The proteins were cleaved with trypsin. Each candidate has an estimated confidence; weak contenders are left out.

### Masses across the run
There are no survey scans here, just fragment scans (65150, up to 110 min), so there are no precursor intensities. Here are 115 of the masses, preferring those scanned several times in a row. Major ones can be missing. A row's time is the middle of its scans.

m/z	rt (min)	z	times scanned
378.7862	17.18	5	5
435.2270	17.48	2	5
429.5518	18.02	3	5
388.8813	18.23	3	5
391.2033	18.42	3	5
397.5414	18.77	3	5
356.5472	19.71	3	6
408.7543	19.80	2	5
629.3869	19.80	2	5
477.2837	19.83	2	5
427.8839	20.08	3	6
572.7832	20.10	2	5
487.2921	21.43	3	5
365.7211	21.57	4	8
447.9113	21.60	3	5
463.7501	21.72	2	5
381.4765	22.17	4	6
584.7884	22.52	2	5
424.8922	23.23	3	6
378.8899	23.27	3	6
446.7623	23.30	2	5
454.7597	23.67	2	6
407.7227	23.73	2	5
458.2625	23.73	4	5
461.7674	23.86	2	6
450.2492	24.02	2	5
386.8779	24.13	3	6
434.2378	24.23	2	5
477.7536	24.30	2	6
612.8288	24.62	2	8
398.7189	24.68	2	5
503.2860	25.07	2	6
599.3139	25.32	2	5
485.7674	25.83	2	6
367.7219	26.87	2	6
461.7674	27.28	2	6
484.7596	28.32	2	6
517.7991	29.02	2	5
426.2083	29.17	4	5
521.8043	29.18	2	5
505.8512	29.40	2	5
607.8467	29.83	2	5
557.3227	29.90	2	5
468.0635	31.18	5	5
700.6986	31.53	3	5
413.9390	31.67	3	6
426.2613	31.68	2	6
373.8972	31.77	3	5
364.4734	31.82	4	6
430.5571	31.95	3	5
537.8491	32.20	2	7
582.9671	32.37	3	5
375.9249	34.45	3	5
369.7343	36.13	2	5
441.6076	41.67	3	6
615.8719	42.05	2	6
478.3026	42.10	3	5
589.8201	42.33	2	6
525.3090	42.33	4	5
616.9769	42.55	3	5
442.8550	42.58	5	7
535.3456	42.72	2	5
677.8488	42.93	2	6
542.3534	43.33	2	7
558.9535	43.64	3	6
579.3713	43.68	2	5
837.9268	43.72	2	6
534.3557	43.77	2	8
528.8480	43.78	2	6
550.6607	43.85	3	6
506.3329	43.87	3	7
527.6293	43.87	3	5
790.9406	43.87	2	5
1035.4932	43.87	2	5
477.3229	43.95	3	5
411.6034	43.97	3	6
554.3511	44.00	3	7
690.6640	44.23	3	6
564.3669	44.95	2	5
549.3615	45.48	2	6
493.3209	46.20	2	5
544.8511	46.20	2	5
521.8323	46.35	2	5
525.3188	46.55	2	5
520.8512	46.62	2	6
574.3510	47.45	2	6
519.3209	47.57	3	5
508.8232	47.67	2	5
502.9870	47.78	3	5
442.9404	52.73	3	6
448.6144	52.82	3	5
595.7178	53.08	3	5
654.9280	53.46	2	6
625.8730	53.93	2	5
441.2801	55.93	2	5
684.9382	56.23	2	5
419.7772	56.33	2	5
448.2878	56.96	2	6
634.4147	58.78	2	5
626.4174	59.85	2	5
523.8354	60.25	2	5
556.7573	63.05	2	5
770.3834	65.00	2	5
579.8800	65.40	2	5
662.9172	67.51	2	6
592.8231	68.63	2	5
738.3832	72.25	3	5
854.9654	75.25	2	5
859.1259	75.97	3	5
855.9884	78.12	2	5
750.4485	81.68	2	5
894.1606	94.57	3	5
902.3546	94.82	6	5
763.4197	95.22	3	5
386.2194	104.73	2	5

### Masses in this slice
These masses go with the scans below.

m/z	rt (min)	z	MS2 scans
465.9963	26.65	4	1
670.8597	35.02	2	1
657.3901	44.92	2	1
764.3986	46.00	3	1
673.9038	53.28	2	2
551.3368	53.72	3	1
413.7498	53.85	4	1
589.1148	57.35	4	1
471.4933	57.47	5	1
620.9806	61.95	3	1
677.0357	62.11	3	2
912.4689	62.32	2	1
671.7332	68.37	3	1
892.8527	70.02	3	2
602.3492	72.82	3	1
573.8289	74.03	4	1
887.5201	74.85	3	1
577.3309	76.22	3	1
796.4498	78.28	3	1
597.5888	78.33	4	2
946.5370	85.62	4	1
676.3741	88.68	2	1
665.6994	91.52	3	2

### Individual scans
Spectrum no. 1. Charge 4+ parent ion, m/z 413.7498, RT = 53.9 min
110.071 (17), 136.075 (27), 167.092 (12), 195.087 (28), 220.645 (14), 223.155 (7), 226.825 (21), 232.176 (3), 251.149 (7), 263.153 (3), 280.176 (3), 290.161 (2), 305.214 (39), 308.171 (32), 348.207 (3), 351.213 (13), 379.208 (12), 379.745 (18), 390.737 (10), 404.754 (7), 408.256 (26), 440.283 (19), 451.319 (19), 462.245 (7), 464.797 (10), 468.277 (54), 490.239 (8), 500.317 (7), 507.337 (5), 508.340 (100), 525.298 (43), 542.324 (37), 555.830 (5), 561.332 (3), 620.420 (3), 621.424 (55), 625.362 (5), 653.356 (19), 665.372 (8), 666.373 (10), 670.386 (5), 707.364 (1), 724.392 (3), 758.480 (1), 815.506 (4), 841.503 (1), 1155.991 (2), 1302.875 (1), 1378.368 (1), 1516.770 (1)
What it could be: {"(tmtpro)-YGQAIGHIGK(tmtpro)": 0.99}
Fragment ions: {"y_1 +K(tmtpro)": 451.319, "y_2 +G": 508.340, "y_3 +I": 621.424, "y_4 +H": 758.480, "y_4++": 379.745, "y_5 +G": 815.506, "y_5++": 408.256, "y_6++ +I": 464.797, "y_7++ +A": 500.317, "b_1 +(tmtpro)-Y": 468.277, "b_2 +G": 525.298, "b_3 +Q": 653.356, "b_4 +A": 724.392, "y_8-NH3++": 555.830, "b_4-NH3": 707.364, "a_1": 440.283, "a_3": 625.362, "internal-GH-CO": 167.092, "internal-GH": 195.087, "internal-HI-CO": 223.155, "internal-HI": 251.149, "internal-IGH": 308.171, "internal-AIGH": 379.208, "immonium H": 110.071, "immonium Y": 136.075, "cleaved tag": 305.214}

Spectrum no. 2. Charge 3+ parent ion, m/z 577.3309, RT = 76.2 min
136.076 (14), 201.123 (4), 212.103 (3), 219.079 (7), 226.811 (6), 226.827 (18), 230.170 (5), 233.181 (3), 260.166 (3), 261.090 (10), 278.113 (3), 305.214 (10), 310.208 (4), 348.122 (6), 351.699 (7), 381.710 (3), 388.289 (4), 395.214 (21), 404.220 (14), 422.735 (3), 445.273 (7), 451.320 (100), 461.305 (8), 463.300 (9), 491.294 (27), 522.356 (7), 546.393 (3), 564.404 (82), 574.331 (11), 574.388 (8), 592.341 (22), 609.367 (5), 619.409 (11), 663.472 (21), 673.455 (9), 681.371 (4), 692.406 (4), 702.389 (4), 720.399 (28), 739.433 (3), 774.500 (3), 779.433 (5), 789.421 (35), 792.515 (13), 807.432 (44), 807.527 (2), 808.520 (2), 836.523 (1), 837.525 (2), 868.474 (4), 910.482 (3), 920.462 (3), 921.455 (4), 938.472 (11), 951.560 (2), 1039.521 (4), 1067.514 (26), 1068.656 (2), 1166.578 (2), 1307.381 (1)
What it could be: {"(tmtpro)-WTQSMEVLK(tmtpro)": 0.99}
Fragment ions: {"y_1 +K(tmtpro)": 451.320, "y_2 +L": 564.404, "y_3 +V": 663.472, "y_4 +E": 792.515, "b_1 +(tmtpro)-W": 491.294, "b_2 +T": 592.341, "b_3 +Q": 720.399, "b_4 +S": 807.432, "b_5 +M": 938.472, "b_6 +E": 1067.514, "b_7 +V": 1166.578, "y_2-H2O": 546.393, "y_4-H2O": 774.500, "b_2-H2O": 574.331, "b_3-H2O": 702.389, "b_4-H2O": 789.421, "b_5-H2O": 920.462, "a_1": 463.300, "a_3": 692.406, "a_4": 779.433, "a_5": 910.482, "a_6": 1039.521, "internal-SM": 219.079, "internal-ME": 261.090, "internal-SME": 348.122, "cleaved tag": 305.214}
Probably mixed in: (tmtpro)-VGIVYNYANASDLPAK(tmtpro), 4+, precursor 576.58. Ions: b_2 461.305, y_2 522.356, b_3 574.388, y_3 619.409, b_4 673.455, b_5 836.523

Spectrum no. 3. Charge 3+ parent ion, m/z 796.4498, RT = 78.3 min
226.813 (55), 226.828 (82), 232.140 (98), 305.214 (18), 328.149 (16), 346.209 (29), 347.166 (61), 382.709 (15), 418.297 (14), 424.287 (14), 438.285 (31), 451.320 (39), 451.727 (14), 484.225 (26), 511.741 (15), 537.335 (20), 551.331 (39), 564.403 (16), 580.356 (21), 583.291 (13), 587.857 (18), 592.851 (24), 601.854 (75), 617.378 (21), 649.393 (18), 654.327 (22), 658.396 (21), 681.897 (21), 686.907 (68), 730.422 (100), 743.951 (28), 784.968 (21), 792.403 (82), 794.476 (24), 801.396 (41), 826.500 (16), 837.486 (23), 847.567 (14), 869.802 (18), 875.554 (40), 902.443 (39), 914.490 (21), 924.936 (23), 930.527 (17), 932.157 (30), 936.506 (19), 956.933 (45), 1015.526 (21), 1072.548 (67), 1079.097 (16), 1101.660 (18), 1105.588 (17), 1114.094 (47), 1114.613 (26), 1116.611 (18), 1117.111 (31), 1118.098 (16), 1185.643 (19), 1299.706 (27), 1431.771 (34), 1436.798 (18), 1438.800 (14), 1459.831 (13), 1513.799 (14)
What it could be: {"(tmtpro)-RSTILPETIGLTFAVHN(deam)GR": 0.99}
Fragment ions: {"y_2 +GR": 232.140, "y_3 +N(deam)": 347.166, "y_4 +H": 484.225, "y_5 +V": 583.291, "y_6 +A": 654.327, "y_7 +F": 801.396, "y_8 +T": 902.443, "y_8++": 451.727, "y_9 +L": 1015.526, "y_10 +G": 1072.548, "y_11 +I": 1185.643, "b_3 +(tmtpro)-RST": 649.393, "b_5 +IL": 875.554, "b_5++": 438.285, "b_7 +PE": 1101.660, "b_7++": 551.331, "b_8++ +T": 601.854, "b_9++ +I": 658.396, "b_10++ +G": 686.907, "b_8-H2O++": 592.851, "b_12-H2O++": 784.968, "a_5": 847.567, "internal-PET": 328.149, "cleaved tag": 305.214}

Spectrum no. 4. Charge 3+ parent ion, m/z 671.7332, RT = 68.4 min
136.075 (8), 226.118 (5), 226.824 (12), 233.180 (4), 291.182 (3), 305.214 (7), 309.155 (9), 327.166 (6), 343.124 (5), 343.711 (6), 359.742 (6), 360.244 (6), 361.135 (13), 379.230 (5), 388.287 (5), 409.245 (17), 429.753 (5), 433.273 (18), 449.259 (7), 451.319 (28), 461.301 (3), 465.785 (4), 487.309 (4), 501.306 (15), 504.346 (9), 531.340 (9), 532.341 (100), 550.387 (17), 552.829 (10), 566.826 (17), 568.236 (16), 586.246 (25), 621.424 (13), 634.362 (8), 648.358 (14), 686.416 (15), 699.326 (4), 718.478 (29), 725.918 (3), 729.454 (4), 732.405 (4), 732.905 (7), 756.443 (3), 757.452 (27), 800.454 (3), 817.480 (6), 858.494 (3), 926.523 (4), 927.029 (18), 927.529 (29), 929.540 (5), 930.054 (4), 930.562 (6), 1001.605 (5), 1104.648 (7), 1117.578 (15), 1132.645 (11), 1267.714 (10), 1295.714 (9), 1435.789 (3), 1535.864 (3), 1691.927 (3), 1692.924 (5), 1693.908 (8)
What it could be: {"(tmtpro)-QRIDLAMYPAVK(tmtpro)": 0.99}
Fragment ions: {"y_1 +K(tmtpro)": 451.319, "y_2 +V": 550.387, "y_3 +A": 621.424, "y_4 +P": 718.478, "y_4++": 359.742, "b_1 +(tmtpro)-Q": 433.273, "b_4 +RID": 817.480, "b_4++": 409.245, "b_5 +L": 930.562, "b_5++": 465.785, "b_6 +A": 1001.605, "b_6++": 501.306, "b_7 +M": 1132.645, "b_7++": 566.826, "b_8 +Y": 1295.714, "b_8++": 648.358, "b_10++ +PA": 732.405, "b_4-NH3": 800.454, "a_7": 1104.648, "a_8": 1267.714, "immonium Y": 136.075, "cleaved tag": 305.214, "b_10++ isotope": 732.905}

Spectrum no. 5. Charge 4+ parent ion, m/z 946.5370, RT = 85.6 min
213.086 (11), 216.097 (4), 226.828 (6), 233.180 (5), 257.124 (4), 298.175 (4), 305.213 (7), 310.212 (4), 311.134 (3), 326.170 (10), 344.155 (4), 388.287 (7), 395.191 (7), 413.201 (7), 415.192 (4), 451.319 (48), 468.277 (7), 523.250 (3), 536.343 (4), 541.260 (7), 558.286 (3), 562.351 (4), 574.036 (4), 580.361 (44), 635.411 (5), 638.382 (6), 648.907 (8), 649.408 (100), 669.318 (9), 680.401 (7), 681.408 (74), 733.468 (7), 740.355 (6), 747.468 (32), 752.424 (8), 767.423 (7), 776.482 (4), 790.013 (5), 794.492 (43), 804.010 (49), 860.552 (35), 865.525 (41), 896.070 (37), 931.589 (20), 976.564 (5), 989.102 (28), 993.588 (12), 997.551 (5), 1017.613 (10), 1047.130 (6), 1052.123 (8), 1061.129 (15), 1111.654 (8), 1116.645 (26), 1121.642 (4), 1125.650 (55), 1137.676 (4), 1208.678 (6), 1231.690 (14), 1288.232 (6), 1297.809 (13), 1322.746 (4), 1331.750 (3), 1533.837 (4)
What it could be: {"(tmtpro)-YGLNIK(tmtpro)PVILAADGSEPDLSQQALTEK(tmtpro)": 0.99}
Fragment ions: {"y_1 +K(tmtpro)": 451.319, "y_2 +E": 580.361, "y_3 +T": 681.408, "y_4 +L": 794.492, "y_6 +QA": 993.588, "y_7 +Q": 1121.642, "y_8 +S": 1208.678, "y_11 +PDL": 1533.837, "y_11++": 767.423, "b_1 +(tmtpro)-Y": 468.277, "b_3 +GL": 638.382, "b_4 +N": 752.424, "b_6 +IK(tmtpro)": 1297.809, "b_6++": 649.408, "b_8++ +PV": 747.468, "b_9++ +I": 804.010, "b_10++ +L": 860.552, "b_11++ +A": 896.070, "b_12++ +A": 931.589, "b_13++ +D": 989.102, "b_14++ +G": 1017.613, "b_15++ +S": 1061.129, "b_16++ +E": 1125.650, "b_18++ +PD": 1231.690, "b_19++ +L": 1288.232, "b_20++ +S": 1331.750, "y_2-H2O": 562.351, "y_4-H2O": 776.482, "y_6-NH3": 976.564, "b_15-H2O++": 1052.123, "b_16-H2O++": 1116.645, "b_20-H2O++": 1322.746, "internal-PD": 213.086, "internal-SQ": 216.097, "internal-QQ": 257.124, "internal-PVI": 310.212, "internal-PDL": 326.170, "internal-SQQ": 344.155, "internal-PDLS": 413.201, "internal-SQQA": 415.192, "internal-PDLSQ": 541.260, "internal-PDLSQQ": 669.318, "cleaved tag": 305.213}

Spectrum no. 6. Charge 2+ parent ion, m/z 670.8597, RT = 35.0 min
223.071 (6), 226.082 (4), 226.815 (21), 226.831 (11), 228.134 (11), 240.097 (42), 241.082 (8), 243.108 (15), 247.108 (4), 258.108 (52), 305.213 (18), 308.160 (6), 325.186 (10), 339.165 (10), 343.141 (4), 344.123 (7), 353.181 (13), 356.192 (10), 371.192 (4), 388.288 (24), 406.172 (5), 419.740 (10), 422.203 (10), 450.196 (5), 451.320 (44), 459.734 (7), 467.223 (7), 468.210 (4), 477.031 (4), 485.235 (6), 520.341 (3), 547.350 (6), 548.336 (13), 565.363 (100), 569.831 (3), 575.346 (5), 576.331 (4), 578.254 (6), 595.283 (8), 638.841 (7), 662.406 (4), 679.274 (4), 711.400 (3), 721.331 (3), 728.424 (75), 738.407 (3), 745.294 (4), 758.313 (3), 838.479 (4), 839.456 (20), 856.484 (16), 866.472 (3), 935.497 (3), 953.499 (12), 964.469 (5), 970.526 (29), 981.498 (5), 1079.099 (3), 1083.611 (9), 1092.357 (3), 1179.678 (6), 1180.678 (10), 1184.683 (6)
What it could be: {"EQINQYNK(tmtpro)": 0.99}
Fragment ions: {"y_1 +K(tmtpro)": 451.320, "y_2 +N": 565.363, "y_3 +Y": 728.424, "y_4 +Q": 856.484, "y_5 +N": 970.526, "y_6 +I": 1083.611, "b_2 +EQ": 258.108, "b_3 +I": 371.192, "b_4 +N": 485.235, "y_2-H2O": 547.350, "y_2-NH3": 548.336, "y_3-NH3": 711.400, "y_4-H2O": 838.479, "y_4-NH3": 839.456, "y_5-NH3": 953.499, "b_2-H2O": 240.097, "b_2-NH3": 241.082, "b_3-H2O": 353.181, "b_4-H2O": 467.223, "b_4-NH3": 468.210, "b_5-H2O": 595.283, "internal-IN": 228.134, "internal-NQ": 243.108, "internal-QIN": 356.192, "internal-NQY": 406.172, "cleaved tag": 305.213}

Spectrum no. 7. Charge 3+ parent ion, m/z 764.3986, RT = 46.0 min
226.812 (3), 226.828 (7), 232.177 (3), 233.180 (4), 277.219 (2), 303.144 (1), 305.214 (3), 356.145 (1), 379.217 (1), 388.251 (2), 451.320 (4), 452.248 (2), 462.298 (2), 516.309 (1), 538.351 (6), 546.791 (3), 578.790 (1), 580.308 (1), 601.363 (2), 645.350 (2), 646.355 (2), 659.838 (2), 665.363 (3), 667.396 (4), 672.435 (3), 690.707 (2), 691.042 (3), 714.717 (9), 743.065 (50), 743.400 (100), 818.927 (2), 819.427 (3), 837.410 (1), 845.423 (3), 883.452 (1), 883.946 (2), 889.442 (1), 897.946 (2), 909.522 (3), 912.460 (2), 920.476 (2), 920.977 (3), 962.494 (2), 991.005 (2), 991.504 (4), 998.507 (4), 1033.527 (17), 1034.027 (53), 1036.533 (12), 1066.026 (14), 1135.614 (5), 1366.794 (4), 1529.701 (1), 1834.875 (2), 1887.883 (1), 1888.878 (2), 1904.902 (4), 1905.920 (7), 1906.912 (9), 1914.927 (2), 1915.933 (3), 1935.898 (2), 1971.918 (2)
What it could be: {"(tmtpro)-M(ox)QEQYRPEEIESK(tmtpro)": 0.90}
Fragment ions: {"y_1 +K(tmtpro)": 451.320, "y_2 +S": 538.351, "y_3 +E": 667.396, "y_5 +EI": 909.522, "y_7 +PE": 1135.614, "y_8++ +R": 646.355, "y_12++": 920.476, "b_1 +(tmtpro)-M(ox)": 452.248, "b_2 +Q": 580.308, "b_4 +EQ": 837.410, "b_6++ +YR": 578.790, "b_2-CH4SO": 516.309, "b_3-CH4SO": 645.350, "precursor-CH4SO+++": 743.065, "cleaved tag": 305.214, "precursor-CH4SO+++ isotope": 743.400, "y_12++ isotope": 920.977}

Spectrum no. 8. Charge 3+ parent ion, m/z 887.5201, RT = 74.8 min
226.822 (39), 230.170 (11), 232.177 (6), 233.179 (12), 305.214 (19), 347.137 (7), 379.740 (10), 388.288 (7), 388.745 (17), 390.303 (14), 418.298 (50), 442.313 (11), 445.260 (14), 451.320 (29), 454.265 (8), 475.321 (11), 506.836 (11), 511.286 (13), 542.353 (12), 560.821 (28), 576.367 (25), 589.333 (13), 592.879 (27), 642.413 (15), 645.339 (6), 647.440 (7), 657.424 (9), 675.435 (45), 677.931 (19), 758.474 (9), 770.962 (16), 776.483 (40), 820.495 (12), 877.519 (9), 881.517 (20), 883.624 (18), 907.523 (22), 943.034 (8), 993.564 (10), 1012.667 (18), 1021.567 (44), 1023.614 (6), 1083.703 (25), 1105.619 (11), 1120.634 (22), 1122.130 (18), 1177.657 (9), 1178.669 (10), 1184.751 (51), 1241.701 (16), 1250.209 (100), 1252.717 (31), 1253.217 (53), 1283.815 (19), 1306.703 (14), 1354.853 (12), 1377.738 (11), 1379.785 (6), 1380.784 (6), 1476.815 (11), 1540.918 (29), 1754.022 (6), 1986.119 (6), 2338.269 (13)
What it could be: {"(tmtpro)-IGTVTMNVGEAVTAEK(tmtpro)K(tmtpro)": 0.99}
Fragment ions: {"y_1 +K(tmtpro)": 451.320, "y_2 +K(tmtpro)": 883.624, "y_2++": 442.313, "y_3 +E": 1012.667, "y_3++": 506.836, "y_4 +A": 1083.703, "y_4++": 542.353, "y_5 +T": 1184.751, "y_5++": 592.879, "y_6 +V": 1283.815, "y_6++": 642.413, "y_7 +A": 1354.853, "y_7++": 677.931, "y_9 +GE": 1540.918, "y_9++": 770.962, "y_10++ +V": 820.495, "y_11 +N": 1754.022, "y_11++": 877.519, "y_12++ +M": 943.034, "y_13 +T": 1986.119, "y_13++": 993.564, "y_16++ +GTV": 1122.130, "b_1 +(tmtpro)-I": 418.298, "b_2 +G": 475.321, "b_3 +T": 576.367, "b_4 +V": 675.435, "b_5 +T": 776.483, "b_6 +M": 907.523, "b_7 +N": 1021.567, "b_8 +V": 1120.634, "b_9 +G": 1177.657, "b_10 +E": 1306.703, "b_11 +A": 1377.738, "b_12 +V": 1476.815, "b_16++": 1105.619, "b_4-H2O": 657.424, "b_5-H2O": 758.474, "a_1": 390.303, "a_4": 647.440, "precursor-H2O+++": 881.517, "internal-TMN": 347.137, "cleaved tag": 305.214, "b_9 isotope": 1178.669}

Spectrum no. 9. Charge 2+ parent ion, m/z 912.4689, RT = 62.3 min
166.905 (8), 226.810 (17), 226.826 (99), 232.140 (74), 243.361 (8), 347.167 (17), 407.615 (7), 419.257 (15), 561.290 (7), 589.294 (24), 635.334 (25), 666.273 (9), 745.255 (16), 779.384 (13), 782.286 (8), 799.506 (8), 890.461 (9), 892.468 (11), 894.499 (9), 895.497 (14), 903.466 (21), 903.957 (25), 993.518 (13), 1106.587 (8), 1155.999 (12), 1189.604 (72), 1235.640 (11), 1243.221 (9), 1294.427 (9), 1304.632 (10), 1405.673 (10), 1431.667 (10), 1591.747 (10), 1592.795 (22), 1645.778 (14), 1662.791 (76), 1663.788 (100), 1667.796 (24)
What it could be: {"(tmtpro)-NTDGSLTLELEDGR": 0.99}
Fragment ions: {"y_2 +GR": 232.140, "y_3 +D": 347.167, "y_5 +LE": 589.294, "y_11": 1189.604, "y_12 +D": 1304.632, "y_13 +T": 1405.673, "b_1 +(tmtpro)-N": 419.257, "b_3 +TD": 635.334, "b_5 +GS": 779.384, "b_6 +L": 892.468, "b_7 +T": 993.518, "b_9 +LE": 1235.640, "b_12 +LED": 1592.795, "precursor-H2O++": 903.466, "precursor-NH3++": 903.957}

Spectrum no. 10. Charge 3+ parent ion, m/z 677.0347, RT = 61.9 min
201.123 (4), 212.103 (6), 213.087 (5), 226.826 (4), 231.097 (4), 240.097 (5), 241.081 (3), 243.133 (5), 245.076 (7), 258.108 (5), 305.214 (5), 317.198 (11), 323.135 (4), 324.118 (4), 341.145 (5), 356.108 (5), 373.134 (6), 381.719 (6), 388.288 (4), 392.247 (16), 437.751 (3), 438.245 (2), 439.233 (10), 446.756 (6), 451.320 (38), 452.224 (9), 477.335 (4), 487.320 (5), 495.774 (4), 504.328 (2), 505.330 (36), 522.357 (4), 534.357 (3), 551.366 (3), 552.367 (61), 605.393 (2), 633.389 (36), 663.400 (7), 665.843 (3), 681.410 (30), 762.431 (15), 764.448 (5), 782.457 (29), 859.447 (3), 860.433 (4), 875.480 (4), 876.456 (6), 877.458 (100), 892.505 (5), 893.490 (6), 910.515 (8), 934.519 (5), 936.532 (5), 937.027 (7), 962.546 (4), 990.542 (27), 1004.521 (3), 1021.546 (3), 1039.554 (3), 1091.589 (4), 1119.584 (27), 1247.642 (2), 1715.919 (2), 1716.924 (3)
What it could be: {"(tmtpro)-SIQEDLEQTETK(tmtpro)": 0.99}
Fragment ions: {"y_1 +K(tmtpro)": 451.320, "y_2 +T": 552.367, "y_3 +E": 681.410, "y_4 +T": 782.457, "y_5 +Q": 910.515, "y_6 +E": 1039.554, "b_1 +(tmtpro)-S": 392.247, "b_2 +I": 505.330, "b_3 +Q": 633.389, "b_4 +E": 762.431, "b_5 +D": 877.458, "b_6 +L": 990.542, "b_7 +E": 1119.584, "b_8 +Q": 1247.642, "y_2-H2O": 534.357, "y_3-H2O": 663.400, "y_4-H2O": 764.448, "y_5-H2O": 892.505, "y_5-NH3": 893.490, "y_5-H2O++": 446.756, "y_6-H2O": 1021.546, "b_2-H2O": 487.320, "b_5-H2O": 859.447, "b_5-NH3": 860.433, "a_2": 477.335, "a_3": 605.393, "a_6": 962.546, "a_7": 1091.589, "internal-TE-H2O": 213.087, "internal-TE": 231.097, "internal-QE-H2O": 240.097, "internal-LE": 243.133, "internal-ED": 245.076, "internal-QE": 258.108, "internal-QED": 373.134, "cleaved tag": 305.214}

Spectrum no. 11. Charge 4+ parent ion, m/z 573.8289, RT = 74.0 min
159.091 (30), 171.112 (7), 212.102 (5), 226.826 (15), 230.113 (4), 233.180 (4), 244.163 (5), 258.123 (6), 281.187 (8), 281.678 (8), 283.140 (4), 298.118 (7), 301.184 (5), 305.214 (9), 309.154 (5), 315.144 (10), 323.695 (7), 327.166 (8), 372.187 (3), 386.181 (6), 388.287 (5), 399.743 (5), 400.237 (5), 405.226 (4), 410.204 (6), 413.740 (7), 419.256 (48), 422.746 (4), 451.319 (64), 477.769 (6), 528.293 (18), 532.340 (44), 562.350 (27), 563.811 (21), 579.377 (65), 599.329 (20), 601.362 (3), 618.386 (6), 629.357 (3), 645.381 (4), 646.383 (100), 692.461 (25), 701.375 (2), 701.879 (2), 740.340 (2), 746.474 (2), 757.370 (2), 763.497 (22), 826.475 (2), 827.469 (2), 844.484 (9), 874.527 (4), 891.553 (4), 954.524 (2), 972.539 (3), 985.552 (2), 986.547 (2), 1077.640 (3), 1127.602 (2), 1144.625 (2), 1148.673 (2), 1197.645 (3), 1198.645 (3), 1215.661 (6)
What it could be: {"(tmtpro)-NINPTQTAAWQALQK(tmtpro)": 0.99}
Fragment ions: {"y_1 +K(tmtpro)": 451.319, "y_2 +Q": 579.377, "y_3 +L": 692.461, "y_4 +A": 763.497, "y_5 +Q": 891.553, "y_6 +W": 1077.640, "y_7 +A": 1148.673, "b_1 +(tmtpro)-N": 419.256, "b_2 +I": 532.340, "b_3 +N": 646.383, "b_5 +PT": 844.484, "b_6 +Q": 972.539, "b_8 +TA": 1144.625, "b_9 +A": 1215.661, "y_2-NH3": 562.350, "y_2-NH3++": 281.678, "y_4-NH3": 746.474, "y_5-NH3": 874.527, "b_3-NH3": 629.357, "b_5-H2O": 826.475, "b_6-H2O": 954.524, "b_8-NH3": 1127.602, "b_9-H2O": 1197.645, "b_9-NH3": 1198.645, "a_3": 618.386, "internal-NP": 212.102, "internal-TQ": 230.113, "internal-AW": 258.123, "internal-PTQ-H2O": 309.154, "internal-WQ": 315.144, "internal-PTQ": 327.166, "internal-QTAA": 372.187, "internal-AWQ": 386.181, "immonium W": 159.091, "cleaved tag": 305.214}

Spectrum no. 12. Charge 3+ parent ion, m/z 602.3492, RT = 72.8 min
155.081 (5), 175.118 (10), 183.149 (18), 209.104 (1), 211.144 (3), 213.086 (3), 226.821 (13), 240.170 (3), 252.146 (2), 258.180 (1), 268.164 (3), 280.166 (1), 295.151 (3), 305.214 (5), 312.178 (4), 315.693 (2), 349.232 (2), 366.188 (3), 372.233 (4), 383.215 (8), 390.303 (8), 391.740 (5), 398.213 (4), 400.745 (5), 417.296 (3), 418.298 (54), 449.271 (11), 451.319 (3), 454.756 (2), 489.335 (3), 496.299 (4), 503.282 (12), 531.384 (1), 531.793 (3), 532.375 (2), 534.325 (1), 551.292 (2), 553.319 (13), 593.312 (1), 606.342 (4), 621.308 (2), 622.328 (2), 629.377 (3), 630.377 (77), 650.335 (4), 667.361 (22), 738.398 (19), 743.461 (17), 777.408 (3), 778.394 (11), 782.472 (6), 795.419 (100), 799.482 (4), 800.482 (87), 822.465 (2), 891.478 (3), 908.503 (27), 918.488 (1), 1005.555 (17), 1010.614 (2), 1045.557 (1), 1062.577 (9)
What it could be: {"(tmtpro)-LPDLGPIGANGLAHR": 0.99}
Fragment ions: {"y_1 +R": 175.118, "y_2 +H": 312.178, "y_3 +A": 383.215, "y_4 +L": 496.299, "y_5 +G": 553.319, "y_6 +N": 667.361, "y_7 +A": 738.398, "y_8 +G": 795.419, "y_8++": 398.213, "y_9 +I": 908.503, "y_9++": 454.756, "y_10 +P": 1005.555, "y_10++": 503.282, "y_11 +G": 1062.577, "y_11++": 531.793, "b_1 +(tmtpro)-L": 418.298, "b_3 +PD": 630.377, "b_4 +L": 743.461, "b_5 +G": 800.482, "b_7 +PI": 1010.614, "y_2-NH3": 295.151, "y_3-NH3": 366.188, "y_6-NH3": 650.335, "y_8-NH3": 778.394, "y_9-NH3": 891.478, "y_11-NH3": 1045.557, "b_5-H2O": 782.472, "a_1": 390.303, "internal-GP": 155.081, "internal-PI-CO": 183.149, "internal-AH": 209.104, "internal-PI": 211.144, "internal-PD": 213.086, "internal-LGP": 268.164, "cleaved tag": 305.214}

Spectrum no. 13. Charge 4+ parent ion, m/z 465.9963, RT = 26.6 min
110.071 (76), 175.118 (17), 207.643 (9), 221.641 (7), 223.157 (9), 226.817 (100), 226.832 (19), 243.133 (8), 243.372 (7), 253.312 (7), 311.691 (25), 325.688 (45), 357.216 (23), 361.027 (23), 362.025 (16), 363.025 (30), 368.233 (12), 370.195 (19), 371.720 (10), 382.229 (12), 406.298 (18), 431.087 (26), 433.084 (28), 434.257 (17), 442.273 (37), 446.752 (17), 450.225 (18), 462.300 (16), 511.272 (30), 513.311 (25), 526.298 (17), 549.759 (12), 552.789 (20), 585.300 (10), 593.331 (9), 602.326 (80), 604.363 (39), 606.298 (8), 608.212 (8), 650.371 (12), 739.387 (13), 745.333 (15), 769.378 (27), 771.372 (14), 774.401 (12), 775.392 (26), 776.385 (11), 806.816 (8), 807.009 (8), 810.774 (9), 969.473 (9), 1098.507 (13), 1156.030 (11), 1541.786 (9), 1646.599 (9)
What it could be: {"(tmtpro)-HAHLEETHGQIER": 0.99}
Fragment ions: {"y_1 +R": 175.118, "y_5": 602.326, "y_6 +H": 739.387, "y_6++": 370.195, "y_8 +ET": 969.473, "y_9 +E": 1098.507, "y_9++": 549.759, "y_11+++ +HL": 450.225, "b_1 +(tmtpro)-H": 442.273, "b_1++": 221.641, "b_2 +A": 513.311, "b_3 +H": 650.371, "b_3++": 325.688, "b_4++ +L": 382.229, "b_5++ +E": 446.752, "b_6++ +E": 511.272, "y_5-NH3": 585.300, "b_7-H2O++": 552.789, "internal-LE": 243.133, "immonium H": 110.071}

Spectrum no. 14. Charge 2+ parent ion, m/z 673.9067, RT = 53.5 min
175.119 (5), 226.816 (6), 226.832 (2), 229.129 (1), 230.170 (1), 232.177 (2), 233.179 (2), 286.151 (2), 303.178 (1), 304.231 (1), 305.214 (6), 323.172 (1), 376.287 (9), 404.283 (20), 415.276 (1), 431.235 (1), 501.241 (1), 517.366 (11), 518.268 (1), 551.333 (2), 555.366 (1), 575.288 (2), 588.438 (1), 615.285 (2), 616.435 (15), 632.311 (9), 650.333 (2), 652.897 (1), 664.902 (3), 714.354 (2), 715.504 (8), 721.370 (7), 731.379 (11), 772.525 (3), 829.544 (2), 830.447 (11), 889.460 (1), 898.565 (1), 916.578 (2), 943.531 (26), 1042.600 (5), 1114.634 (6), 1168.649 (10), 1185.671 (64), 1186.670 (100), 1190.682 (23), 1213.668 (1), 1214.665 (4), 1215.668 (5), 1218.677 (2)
What it could be: {"(tmtpro)-VLVVGGSQGAR": 0.99}
Fragment ions: {"y_1 +R": 175.119, "y_3 +GA": 303.178, "y_4 +Q": 431.235, "y_5 +S": 518.268, "y_6 +G": 575.288, "y_7 +G": 632.311, "y_8 +V": 731.379, "y_9 +V": 830.447, "y_10 +L": 943.531, "b_1 +(tmtpro)-V": 404.283, "b_2 +L": 517.366, "b_3 +V": 616.435, "b_4 +V": 715.504, "b_5 +G": 772.525, "b_6 +G": 829.544, "b_7 +S": 916.578, "y_2-NH3": 229.129, "y_3-NH3": 286.151, "y_5-NH3": 501.241, "y_7-NH3": 615.285, "y_8-NH3": 714.354, "b_7-H2O": 898.565, "a_1": 376.287, "a_3": 588.438, "precursor-H2O++": 664.902, "cleaved tag": 305.214}

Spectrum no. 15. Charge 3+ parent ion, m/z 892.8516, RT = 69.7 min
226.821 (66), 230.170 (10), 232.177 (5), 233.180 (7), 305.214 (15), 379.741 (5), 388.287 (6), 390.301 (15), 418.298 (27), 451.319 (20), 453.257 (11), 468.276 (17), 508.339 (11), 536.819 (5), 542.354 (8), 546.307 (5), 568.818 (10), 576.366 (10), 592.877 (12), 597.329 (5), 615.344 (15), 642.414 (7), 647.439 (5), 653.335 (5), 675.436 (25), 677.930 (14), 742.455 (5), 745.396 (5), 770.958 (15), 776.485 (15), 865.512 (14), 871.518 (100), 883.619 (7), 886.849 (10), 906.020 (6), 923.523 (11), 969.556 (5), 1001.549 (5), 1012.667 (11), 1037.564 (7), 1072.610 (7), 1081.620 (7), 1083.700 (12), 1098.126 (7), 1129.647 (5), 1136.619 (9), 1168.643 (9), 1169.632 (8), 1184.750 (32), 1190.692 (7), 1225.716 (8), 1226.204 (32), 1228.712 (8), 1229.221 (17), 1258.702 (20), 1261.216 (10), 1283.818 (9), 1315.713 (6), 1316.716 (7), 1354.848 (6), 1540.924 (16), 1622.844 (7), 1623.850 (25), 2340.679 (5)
Relative to scan 8, the neutral mass is about 15.99 Da heavier. Recurring here: scan 8's y_5, y_5++, y_6, y_6++, y_7, y_7++, y_9 and y_9++. Shifted by that mass, divided by the ion's charge: that scan's b_6 to 923.523, b_7 to 1037.564, b_8 to 1136.619, y_13++ to 1001.549.
What it could be: {"(tmtpro)-IGTVTM(ox)NVGEAVTAEK(tmtpro)K(tmtpro)": 0.99}
Fragment ions: {"y_1 +K(tmtpro)": 451.319, "y_2 +K(tmtpro)": 883.619, "y_3 +E": 1012.667, "y_4 +A": 1083.700, "y_4++": 542.354, "y_5 +T": 1184.750, "y_5++": 592.877, "y_6 +V": 1283.818, "y_6++": 642.414, "y_7 +A": 1354.848, "y_7++": 677.930, "y_8++ +E": 742.455, "y_9 +G": 1540.924, "y_9++": 770.958, "y_13++": 1001.549, "b_1 +(tmtpro)-I": 418.298, "b_3 +GT": 576.366, "b_4 +V": 675.436, "b_5 +T": 776.485, "b_6 +M(ox)": 923.523, "b_7 +N": 1037.564, "b_8 +V": 1136.619, "y_13-CH4SO++": 969.556, "b_9-CH4SO": 1129.647, "b_10-CH4SO": 1258.702, "a_1": 390.301, "a_4": 647.439, "precursor-CH4SO+++": 871.518, "precursor-H2O+++": 886.849, "cleaved tag": 305.214}

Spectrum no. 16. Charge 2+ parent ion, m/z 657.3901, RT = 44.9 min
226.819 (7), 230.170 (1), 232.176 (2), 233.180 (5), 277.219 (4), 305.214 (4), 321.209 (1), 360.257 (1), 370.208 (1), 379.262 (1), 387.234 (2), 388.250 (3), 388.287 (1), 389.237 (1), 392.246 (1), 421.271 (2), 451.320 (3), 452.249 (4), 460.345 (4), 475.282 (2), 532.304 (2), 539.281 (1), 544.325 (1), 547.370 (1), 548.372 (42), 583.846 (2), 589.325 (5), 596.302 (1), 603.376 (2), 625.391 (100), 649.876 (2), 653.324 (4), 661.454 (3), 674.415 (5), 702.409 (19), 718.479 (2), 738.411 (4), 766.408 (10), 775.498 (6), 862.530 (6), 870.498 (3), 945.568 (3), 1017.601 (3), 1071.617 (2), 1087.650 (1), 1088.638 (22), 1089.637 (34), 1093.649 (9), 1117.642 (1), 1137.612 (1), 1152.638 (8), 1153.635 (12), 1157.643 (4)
What it could be: {"(tmtpro)-M(ox)SGGLPK(tmtpro)": 0.99}
Fragment ions: {"y_1 +K(tmtpro)": 451.320, "y_2 +P": 548.372, "y_3 +L": 661.454, "y_4 +G": 718.479, "y_5 +G": 775.498, "y_5++": 388.250, "y_6 +S": 862.530, "b_1 +(tmtpro)-M(ox)": 452.249, "b_2 +S": 539.281, "b_3 +G": 596.302, "b_4 +G": 653.324, "b_5 +L": 766.408, "b_2-CH4SO": 475.282, "b_3-CH4SO": 532.304, "b_4-CH4SO": 589.325, "b_5-CH4SO": 702.409, "a_5": 738.411, "precursor-CH4SO++": 625.391, "cleaved tag": 305.214}

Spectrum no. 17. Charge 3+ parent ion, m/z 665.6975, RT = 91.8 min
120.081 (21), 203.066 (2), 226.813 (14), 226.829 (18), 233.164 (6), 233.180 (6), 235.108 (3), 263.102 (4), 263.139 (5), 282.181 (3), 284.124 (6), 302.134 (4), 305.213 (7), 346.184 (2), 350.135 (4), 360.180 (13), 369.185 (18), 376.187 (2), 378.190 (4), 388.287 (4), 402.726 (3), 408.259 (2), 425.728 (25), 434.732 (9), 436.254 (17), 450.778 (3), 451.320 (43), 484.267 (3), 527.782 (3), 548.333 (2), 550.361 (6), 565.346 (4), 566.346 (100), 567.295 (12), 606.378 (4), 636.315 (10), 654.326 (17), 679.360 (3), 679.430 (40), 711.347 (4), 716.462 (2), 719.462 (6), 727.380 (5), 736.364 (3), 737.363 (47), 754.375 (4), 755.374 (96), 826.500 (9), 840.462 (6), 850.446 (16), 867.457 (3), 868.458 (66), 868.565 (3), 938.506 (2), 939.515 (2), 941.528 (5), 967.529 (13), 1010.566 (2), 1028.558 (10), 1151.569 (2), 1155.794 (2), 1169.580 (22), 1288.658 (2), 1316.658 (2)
What it could be: {"(tmtpro)-MMSTIVSDFIDK(tmtpro)": 0.99}
Fragment ions: {"y_1 +K(tmtpro)": 451.320, "y_2 +D": 566.346, "y_3 +I": 679.430, "y_4 +F": 826.500, "y_5 +D": 941.528, "y_6 +S": 1028.558, "b_1 +(tmtpro)-M": 436.254, "b_2 +M": 567.295, "b_3 +S": 654.326, "b_4 +T": 755.374, "b_5 +I": 868.458, "b_6 +V": 967.529, "b_8 +SD": 1169.580, "b_9 +F": 1316.658, "y_2-H2O": 548.333, "b_3-H2O": 636.315, "b_4-H2O": 737.363, "b_5-H2O": 850.446, "b_8-H2O": 1151.569, "a_1": 408.259, "a_4": 727.380, "a_5": 840.462, "a_9": 1288.658, "internal-SD": 203.066, "internal-DF-CO": 235.108, "internal-DF": 263.102, "internal-VSD-H2O": 284.124, "internal-VSD": 302.134, "internal-SDF": 350.135, "internal-DFI": 376.187, "immonium F": 120.081, "cleaved tag": 305.213}

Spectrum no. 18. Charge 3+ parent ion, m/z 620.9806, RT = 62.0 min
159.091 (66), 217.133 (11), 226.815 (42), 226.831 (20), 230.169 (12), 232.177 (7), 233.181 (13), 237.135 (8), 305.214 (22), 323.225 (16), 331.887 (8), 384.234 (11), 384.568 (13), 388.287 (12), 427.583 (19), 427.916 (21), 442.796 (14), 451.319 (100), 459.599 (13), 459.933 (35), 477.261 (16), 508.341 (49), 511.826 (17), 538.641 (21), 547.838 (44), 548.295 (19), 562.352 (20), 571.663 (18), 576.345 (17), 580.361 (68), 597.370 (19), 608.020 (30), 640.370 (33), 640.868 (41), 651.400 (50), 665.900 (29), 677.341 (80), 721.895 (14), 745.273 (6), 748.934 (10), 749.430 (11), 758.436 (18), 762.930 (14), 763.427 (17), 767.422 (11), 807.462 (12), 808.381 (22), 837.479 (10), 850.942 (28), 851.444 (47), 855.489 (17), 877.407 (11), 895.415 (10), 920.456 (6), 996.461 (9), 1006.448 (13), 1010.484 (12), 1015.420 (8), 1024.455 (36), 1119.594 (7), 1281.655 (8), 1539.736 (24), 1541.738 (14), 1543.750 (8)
What it could be: {"(tmtpro)-GDAEMSEWAEK(tmtpro)": 0.99}
Fragment ions: {"y_1 +K(tmtpro)": 451.319, "y_2 +E": 580.361, "y_3 +A": 651.400, "y_4 +W": 837.479, "b_2 +(tmtpro)-GD": 477.261, "b_3 +A": 548.295, "b_4 +E": 677.341, "b_5 +M": 808.381, "b_6 +S": 895.415, "b_7 +E": 1024.455, "y_2-H2O": 562.352, "b_6-H2O": 877.407, "b_7-H2O": 1006.448, "a_7": 996.461, "immonium W": 159.091, "cleaved tag": 305.214}

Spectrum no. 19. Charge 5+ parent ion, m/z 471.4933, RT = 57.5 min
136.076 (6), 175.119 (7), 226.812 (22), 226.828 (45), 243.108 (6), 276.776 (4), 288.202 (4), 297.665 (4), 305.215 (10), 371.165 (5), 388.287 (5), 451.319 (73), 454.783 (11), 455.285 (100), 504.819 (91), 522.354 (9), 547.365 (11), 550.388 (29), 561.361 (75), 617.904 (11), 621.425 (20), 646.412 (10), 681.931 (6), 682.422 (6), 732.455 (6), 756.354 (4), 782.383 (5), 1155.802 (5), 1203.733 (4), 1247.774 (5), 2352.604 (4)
What it could be: {"(tmtpro)-K(tmtpro)GDVIIGANQQAVK(tmtpro)": 0.99}
Fragment ions: {"y_1 +K(tmtpro)": 451.319, "y_2 +V": 550.388, "y_3 +A": 621.425, "b_3++ +(tmtpro)-K(tmtpro)GD": 455.285, "b_4++ +V": 504.819, "b_5++ +I": 561.361, "b_6++ +I": 617.904, "b_7++ +G": 646.412, "b_8++ +A": 681.931, "y_4-NH3": 732.455, "internal-NQ": 243.108, "internal-NQQ": 371.165, "cleaved tag": 305.215}

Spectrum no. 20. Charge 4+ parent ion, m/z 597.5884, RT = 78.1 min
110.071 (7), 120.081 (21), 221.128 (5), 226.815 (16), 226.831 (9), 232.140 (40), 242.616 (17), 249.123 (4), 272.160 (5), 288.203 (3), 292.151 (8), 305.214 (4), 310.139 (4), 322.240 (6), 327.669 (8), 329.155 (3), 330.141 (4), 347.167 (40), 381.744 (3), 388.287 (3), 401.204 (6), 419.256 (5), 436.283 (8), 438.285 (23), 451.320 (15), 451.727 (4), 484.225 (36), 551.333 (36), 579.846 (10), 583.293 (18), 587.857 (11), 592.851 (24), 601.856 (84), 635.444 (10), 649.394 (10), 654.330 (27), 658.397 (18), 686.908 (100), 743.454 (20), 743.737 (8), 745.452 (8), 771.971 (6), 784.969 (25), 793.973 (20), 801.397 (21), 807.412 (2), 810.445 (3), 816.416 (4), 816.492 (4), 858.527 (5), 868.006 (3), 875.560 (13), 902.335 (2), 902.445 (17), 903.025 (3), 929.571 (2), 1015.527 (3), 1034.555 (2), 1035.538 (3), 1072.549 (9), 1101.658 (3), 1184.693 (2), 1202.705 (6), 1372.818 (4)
The same neutral mass as scan 3, in a different charge state and at about the same time. Recurring here: that scan's y_4, y_5, y_6, y_7, y_8, y_8++, y_9 and y_10.
What it could be: {"(tmtpro)-RSTILPETIGLTFAVHN(deam)GR": 0.99}
Fragment ions: {"y_2 +GR": 232.140, "y_3 +N(deam)": 347.167, "y_4 +H": 484.225, "y_4++": 242.616, "y_5 +V": 583.293, "y_5++": 292.151, "y_6 +A": 654.330, "y_6++": 327.669, "y_7 +F": 801.397, "y_7++": 401.204, "y_8 +T": 902.445, "y_8++": 451.727, "y_9 +L": 1015.527, "y_10 +G": 1072.549, "b_3 +(tmtpro)-RST": 649.394, "b_4++ +I": 381.744, "b_5 +L": 875.560, "b_5++": 438.285, "b_7 +PE": 1101.658, "b_7++": 551.333, "b_8 +T": 1202.705, "b_8++": 601.856, "b_9++ +I": 658.397, "b_10 +G": 1372.818, "b_10++": 686.908, "b_11++ +L": 743.454, "b_12++ +T": 793.973, "b_14++ +FA": 903.025, "y_3-H2O": 329.155, "y_3-NH3": 330.141, "b_4-NH3": 745.452, "b_5-NH3": 858.527, "b_8-H2O": 1184.693, "b_8-H2O++": 592.851, "b_12-H2O++": 784.969, "internal-TF-CO": 221.128, "internal-TF": 249.123, "internal-TIG": 272.160, "immonium H": 110.071, "immonium F": 120.081, "cleaved tag": 305.214}

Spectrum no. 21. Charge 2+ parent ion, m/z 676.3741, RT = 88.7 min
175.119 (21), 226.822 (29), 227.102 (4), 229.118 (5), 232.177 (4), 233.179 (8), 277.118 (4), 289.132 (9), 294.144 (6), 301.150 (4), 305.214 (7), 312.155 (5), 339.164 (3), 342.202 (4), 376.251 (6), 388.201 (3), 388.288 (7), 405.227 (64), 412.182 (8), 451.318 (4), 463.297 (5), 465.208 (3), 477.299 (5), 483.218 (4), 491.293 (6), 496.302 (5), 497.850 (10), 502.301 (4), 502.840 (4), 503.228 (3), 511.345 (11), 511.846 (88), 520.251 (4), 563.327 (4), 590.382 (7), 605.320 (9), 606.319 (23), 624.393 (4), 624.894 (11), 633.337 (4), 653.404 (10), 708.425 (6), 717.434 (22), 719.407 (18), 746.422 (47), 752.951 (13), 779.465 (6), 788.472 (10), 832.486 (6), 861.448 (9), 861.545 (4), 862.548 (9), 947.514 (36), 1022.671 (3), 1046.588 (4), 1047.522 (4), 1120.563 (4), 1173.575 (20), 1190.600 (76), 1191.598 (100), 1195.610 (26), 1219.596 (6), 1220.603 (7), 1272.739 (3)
What it could be: {"(tmtpro)-WDLLDVMR": 0.99}
Fragment ions: {"y_1 +R": 175.119, "y_3 +VM": 405.227, "y_4 +D": 520.251, "y_5 +L": 633.337, "y_6 +L": 746.422, "y_7 +D": 861.448, "b_1 +(tmtpro)-W": 491.293, "b_2 +D": 606.319, "b_3 +L": 719.407, "b_4 +L": 832.486, "b_5 +D": 947.514, "b_6 +V": 1046.588, "y_2-NH3": 289.132, "y_3-NH3": 388.201, "y_4-NH3": 503.228, "a_1": 463.297, "internal-DLL": 342.202, "cleaved tag": 305.214}

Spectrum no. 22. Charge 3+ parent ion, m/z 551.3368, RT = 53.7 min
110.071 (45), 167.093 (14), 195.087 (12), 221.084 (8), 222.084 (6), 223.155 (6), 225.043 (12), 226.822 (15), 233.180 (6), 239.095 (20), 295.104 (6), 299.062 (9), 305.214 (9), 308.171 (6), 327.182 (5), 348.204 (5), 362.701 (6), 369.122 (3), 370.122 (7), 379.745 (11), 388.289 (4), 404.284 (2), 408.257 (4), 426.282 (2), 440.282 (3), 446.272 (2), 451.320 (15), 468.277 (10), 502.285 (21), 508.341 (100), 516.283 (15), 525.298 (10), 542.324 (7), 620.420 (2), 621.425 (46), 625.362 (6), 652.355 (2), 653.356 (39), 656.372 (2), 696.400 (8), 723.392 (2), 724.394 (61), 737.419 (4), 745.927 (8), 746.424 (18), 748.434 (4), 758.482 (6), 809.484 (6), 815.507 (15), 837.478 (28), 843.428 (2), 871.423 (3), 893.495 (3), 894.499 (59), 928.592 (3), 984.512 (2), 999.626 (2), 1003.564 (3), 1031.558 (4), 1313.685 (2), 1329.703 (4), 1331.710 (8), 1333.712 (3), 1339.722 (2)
The same neutral mass as scan 1, in a different charge state and at about the same time. Recurring here: scan 1's b_4, y_1, y_2, y_3, y_4, y_4++, y_5 and y_5++.
What it could be: {"(tmtpro)-YGQAIGHIGK(tmtpro)": 0.90}
Fragment ions: {"y_1 +K(tmtpro)": 451.320, "y_2 +G": 508.341, "y_3 +I": 621.425, "y_4 +H": 758.482, "y_4++": 379.745, "y_5 +G": 815.507, "y_5++": 408.257, "y_6 +I": 928.592, "y_7 +A": 999.626, "b_1 +(tmtpro)-Y": 468.277, "b_2 +G": 525.298, "b_3 +Q": 653.356, "b_4 +A": 724.394, "b_5 +I": 837.478, "b_6 +G": 894.499, "b_7 +H": 1031.558, "b_7++": 516.283, "a_1": 440.282, "a_3": 625.362, "a_4": 696.400, "a_5": 809.484, "a_7": 1003.564, "internal-GH-CO": 167.093, "internal-GH": 195.087, "internal-IGH": 308.171, "immonium H": 110.071, "cleaved tag": 305.214}

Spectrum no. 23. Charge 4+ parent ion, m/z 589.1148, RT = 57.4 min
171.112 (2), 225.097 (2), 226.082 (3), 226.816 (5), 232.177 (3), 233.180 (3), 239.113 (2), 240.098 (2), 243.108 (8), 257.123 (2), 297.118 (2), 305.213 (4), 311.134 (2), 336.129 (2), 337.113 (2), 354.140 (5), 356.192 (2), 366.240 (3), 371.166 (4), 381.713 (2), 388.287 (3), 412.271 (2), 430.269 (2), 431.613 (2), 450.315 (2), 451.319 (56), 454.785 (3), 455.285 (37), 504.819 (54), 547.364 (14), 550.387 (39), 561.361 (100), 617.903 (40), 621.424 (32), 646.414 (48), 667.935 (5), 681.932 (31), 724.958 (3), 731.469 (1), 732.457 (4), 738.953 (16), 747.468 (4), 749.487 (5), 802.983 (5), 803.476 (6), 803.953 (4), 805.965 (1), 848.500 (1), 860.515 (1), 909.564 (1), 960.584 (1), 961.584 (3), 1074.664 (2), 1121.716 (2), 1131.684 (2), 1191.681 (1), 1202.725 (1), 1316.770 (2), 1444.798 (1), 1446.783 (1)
The same neutral mass as scan 19, at another charge and at about the same time. Shared peaks include scan 19's b_4++, b_5++, b_6++, b_7++, b_8++, y_1, y_2 and y_3.
What it could be: {"(tmtpro)-K(tmtpro)GDVIIGANQQAVK(tmtpro)": 0.99}
Fragment ions: {"y_1 +K(tmtpro)": 451.319, "y_2 +V": 550.387, "y_3 +A": 621.424, "y_4 +Q": 749.487, "b_3 +(tmtpro)-K(tmtpro)GD": 909.564, "b_3++": 455.285, "b_4++ +V": 504.819, "b_5 +I": 1121.716, "b_5++": 561.361, "b_6++ +I": 617.903, "b_7++ +G": 646.414, "b_8++ +A": 681.932, "b_9++ +N": 738.953, "b_10++ +Q": 802.983, "y_4-H2O": 731.469, "y_4-NH3": 732.457, "y_5-NH3": 860.515, "internal-IG": 171.112, "internal-NQ": 243.108, "internal-QQ": 257.123, "internal-IGAN": 356.192, "internal-NQQ": 371.166, "cleaved tag": 305.213}

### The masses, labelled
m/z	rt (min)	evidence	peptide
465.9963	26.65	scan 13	(tmtpro)-HAHLEETHGQIER
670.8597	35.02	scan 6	EQINQYNK(tmtpro)
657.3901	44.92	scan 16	(tmtpro)-M(ox)SGGLPK(tmtpro)
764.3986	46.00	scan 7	(tmtpro)-M(ox)QEQYRPEEIESK(tmtpro)
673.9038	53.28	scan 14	(tmtpro)-VLVVGGSQGAR
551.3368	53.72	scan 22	(tmtpro)-YGQAIGHIGK(tmtpro)
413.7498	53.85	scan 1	(tmtpro)-YGQAIGHIGK(tmtpro)
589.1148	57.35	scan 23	(tmtpro)-K(tmtpro)GDVIIGANQQAVK(tmtpro)
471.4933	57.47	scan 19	(tmtpro)-K(tmtpro)GDVIIGANQQAVK(tmtpro)
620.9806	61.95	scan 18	(tmtpro)-GDAEMSEWAEK(tmtpro)
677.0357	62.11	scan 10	(tmtpro)-SIQEDLEQTETK(tmtpro)
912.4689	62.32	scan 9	(tmtpro)-NTDGSLTLELEDGR
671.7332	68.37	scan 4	(tmtpro)-QRIDLAMYPAVK(tmtpro)
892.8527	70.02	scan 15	(tmtpro)-IGTVTM(ox)NVGEAVTAEK(tmtpro)K(tmtpro)
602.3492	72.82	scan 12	(tmtpro)-LPDLGPIGANGLAHR
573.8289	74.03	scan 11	(tmtpro)-NINPTQTAAWQALQK(tmtpro)
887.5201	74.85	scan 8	(tmtpro)-IGTVTMNVGEAVTAEK(tmtpro)K(tmtpro)
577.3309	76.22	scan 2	(tmtpro)-WTQSMEVLK(tmtpro)
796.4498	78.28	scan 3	(tmtpro)-RSTILPETIGLTFAVHN(deam)GR
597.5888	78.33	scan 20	(tmtpro)-RSTILPETIGLTFAVHN(deam)GR
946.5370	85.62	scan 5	(tmtpro)-YGLNIK(tmtpro)PVILAADGSEPDLSQQALTEK(tmtpro)
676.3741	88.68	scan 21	(tmtpro)-WDLLDVMR
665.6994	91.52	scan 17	(tmtpro)-MMSTIVSDFIDK(tmtpro)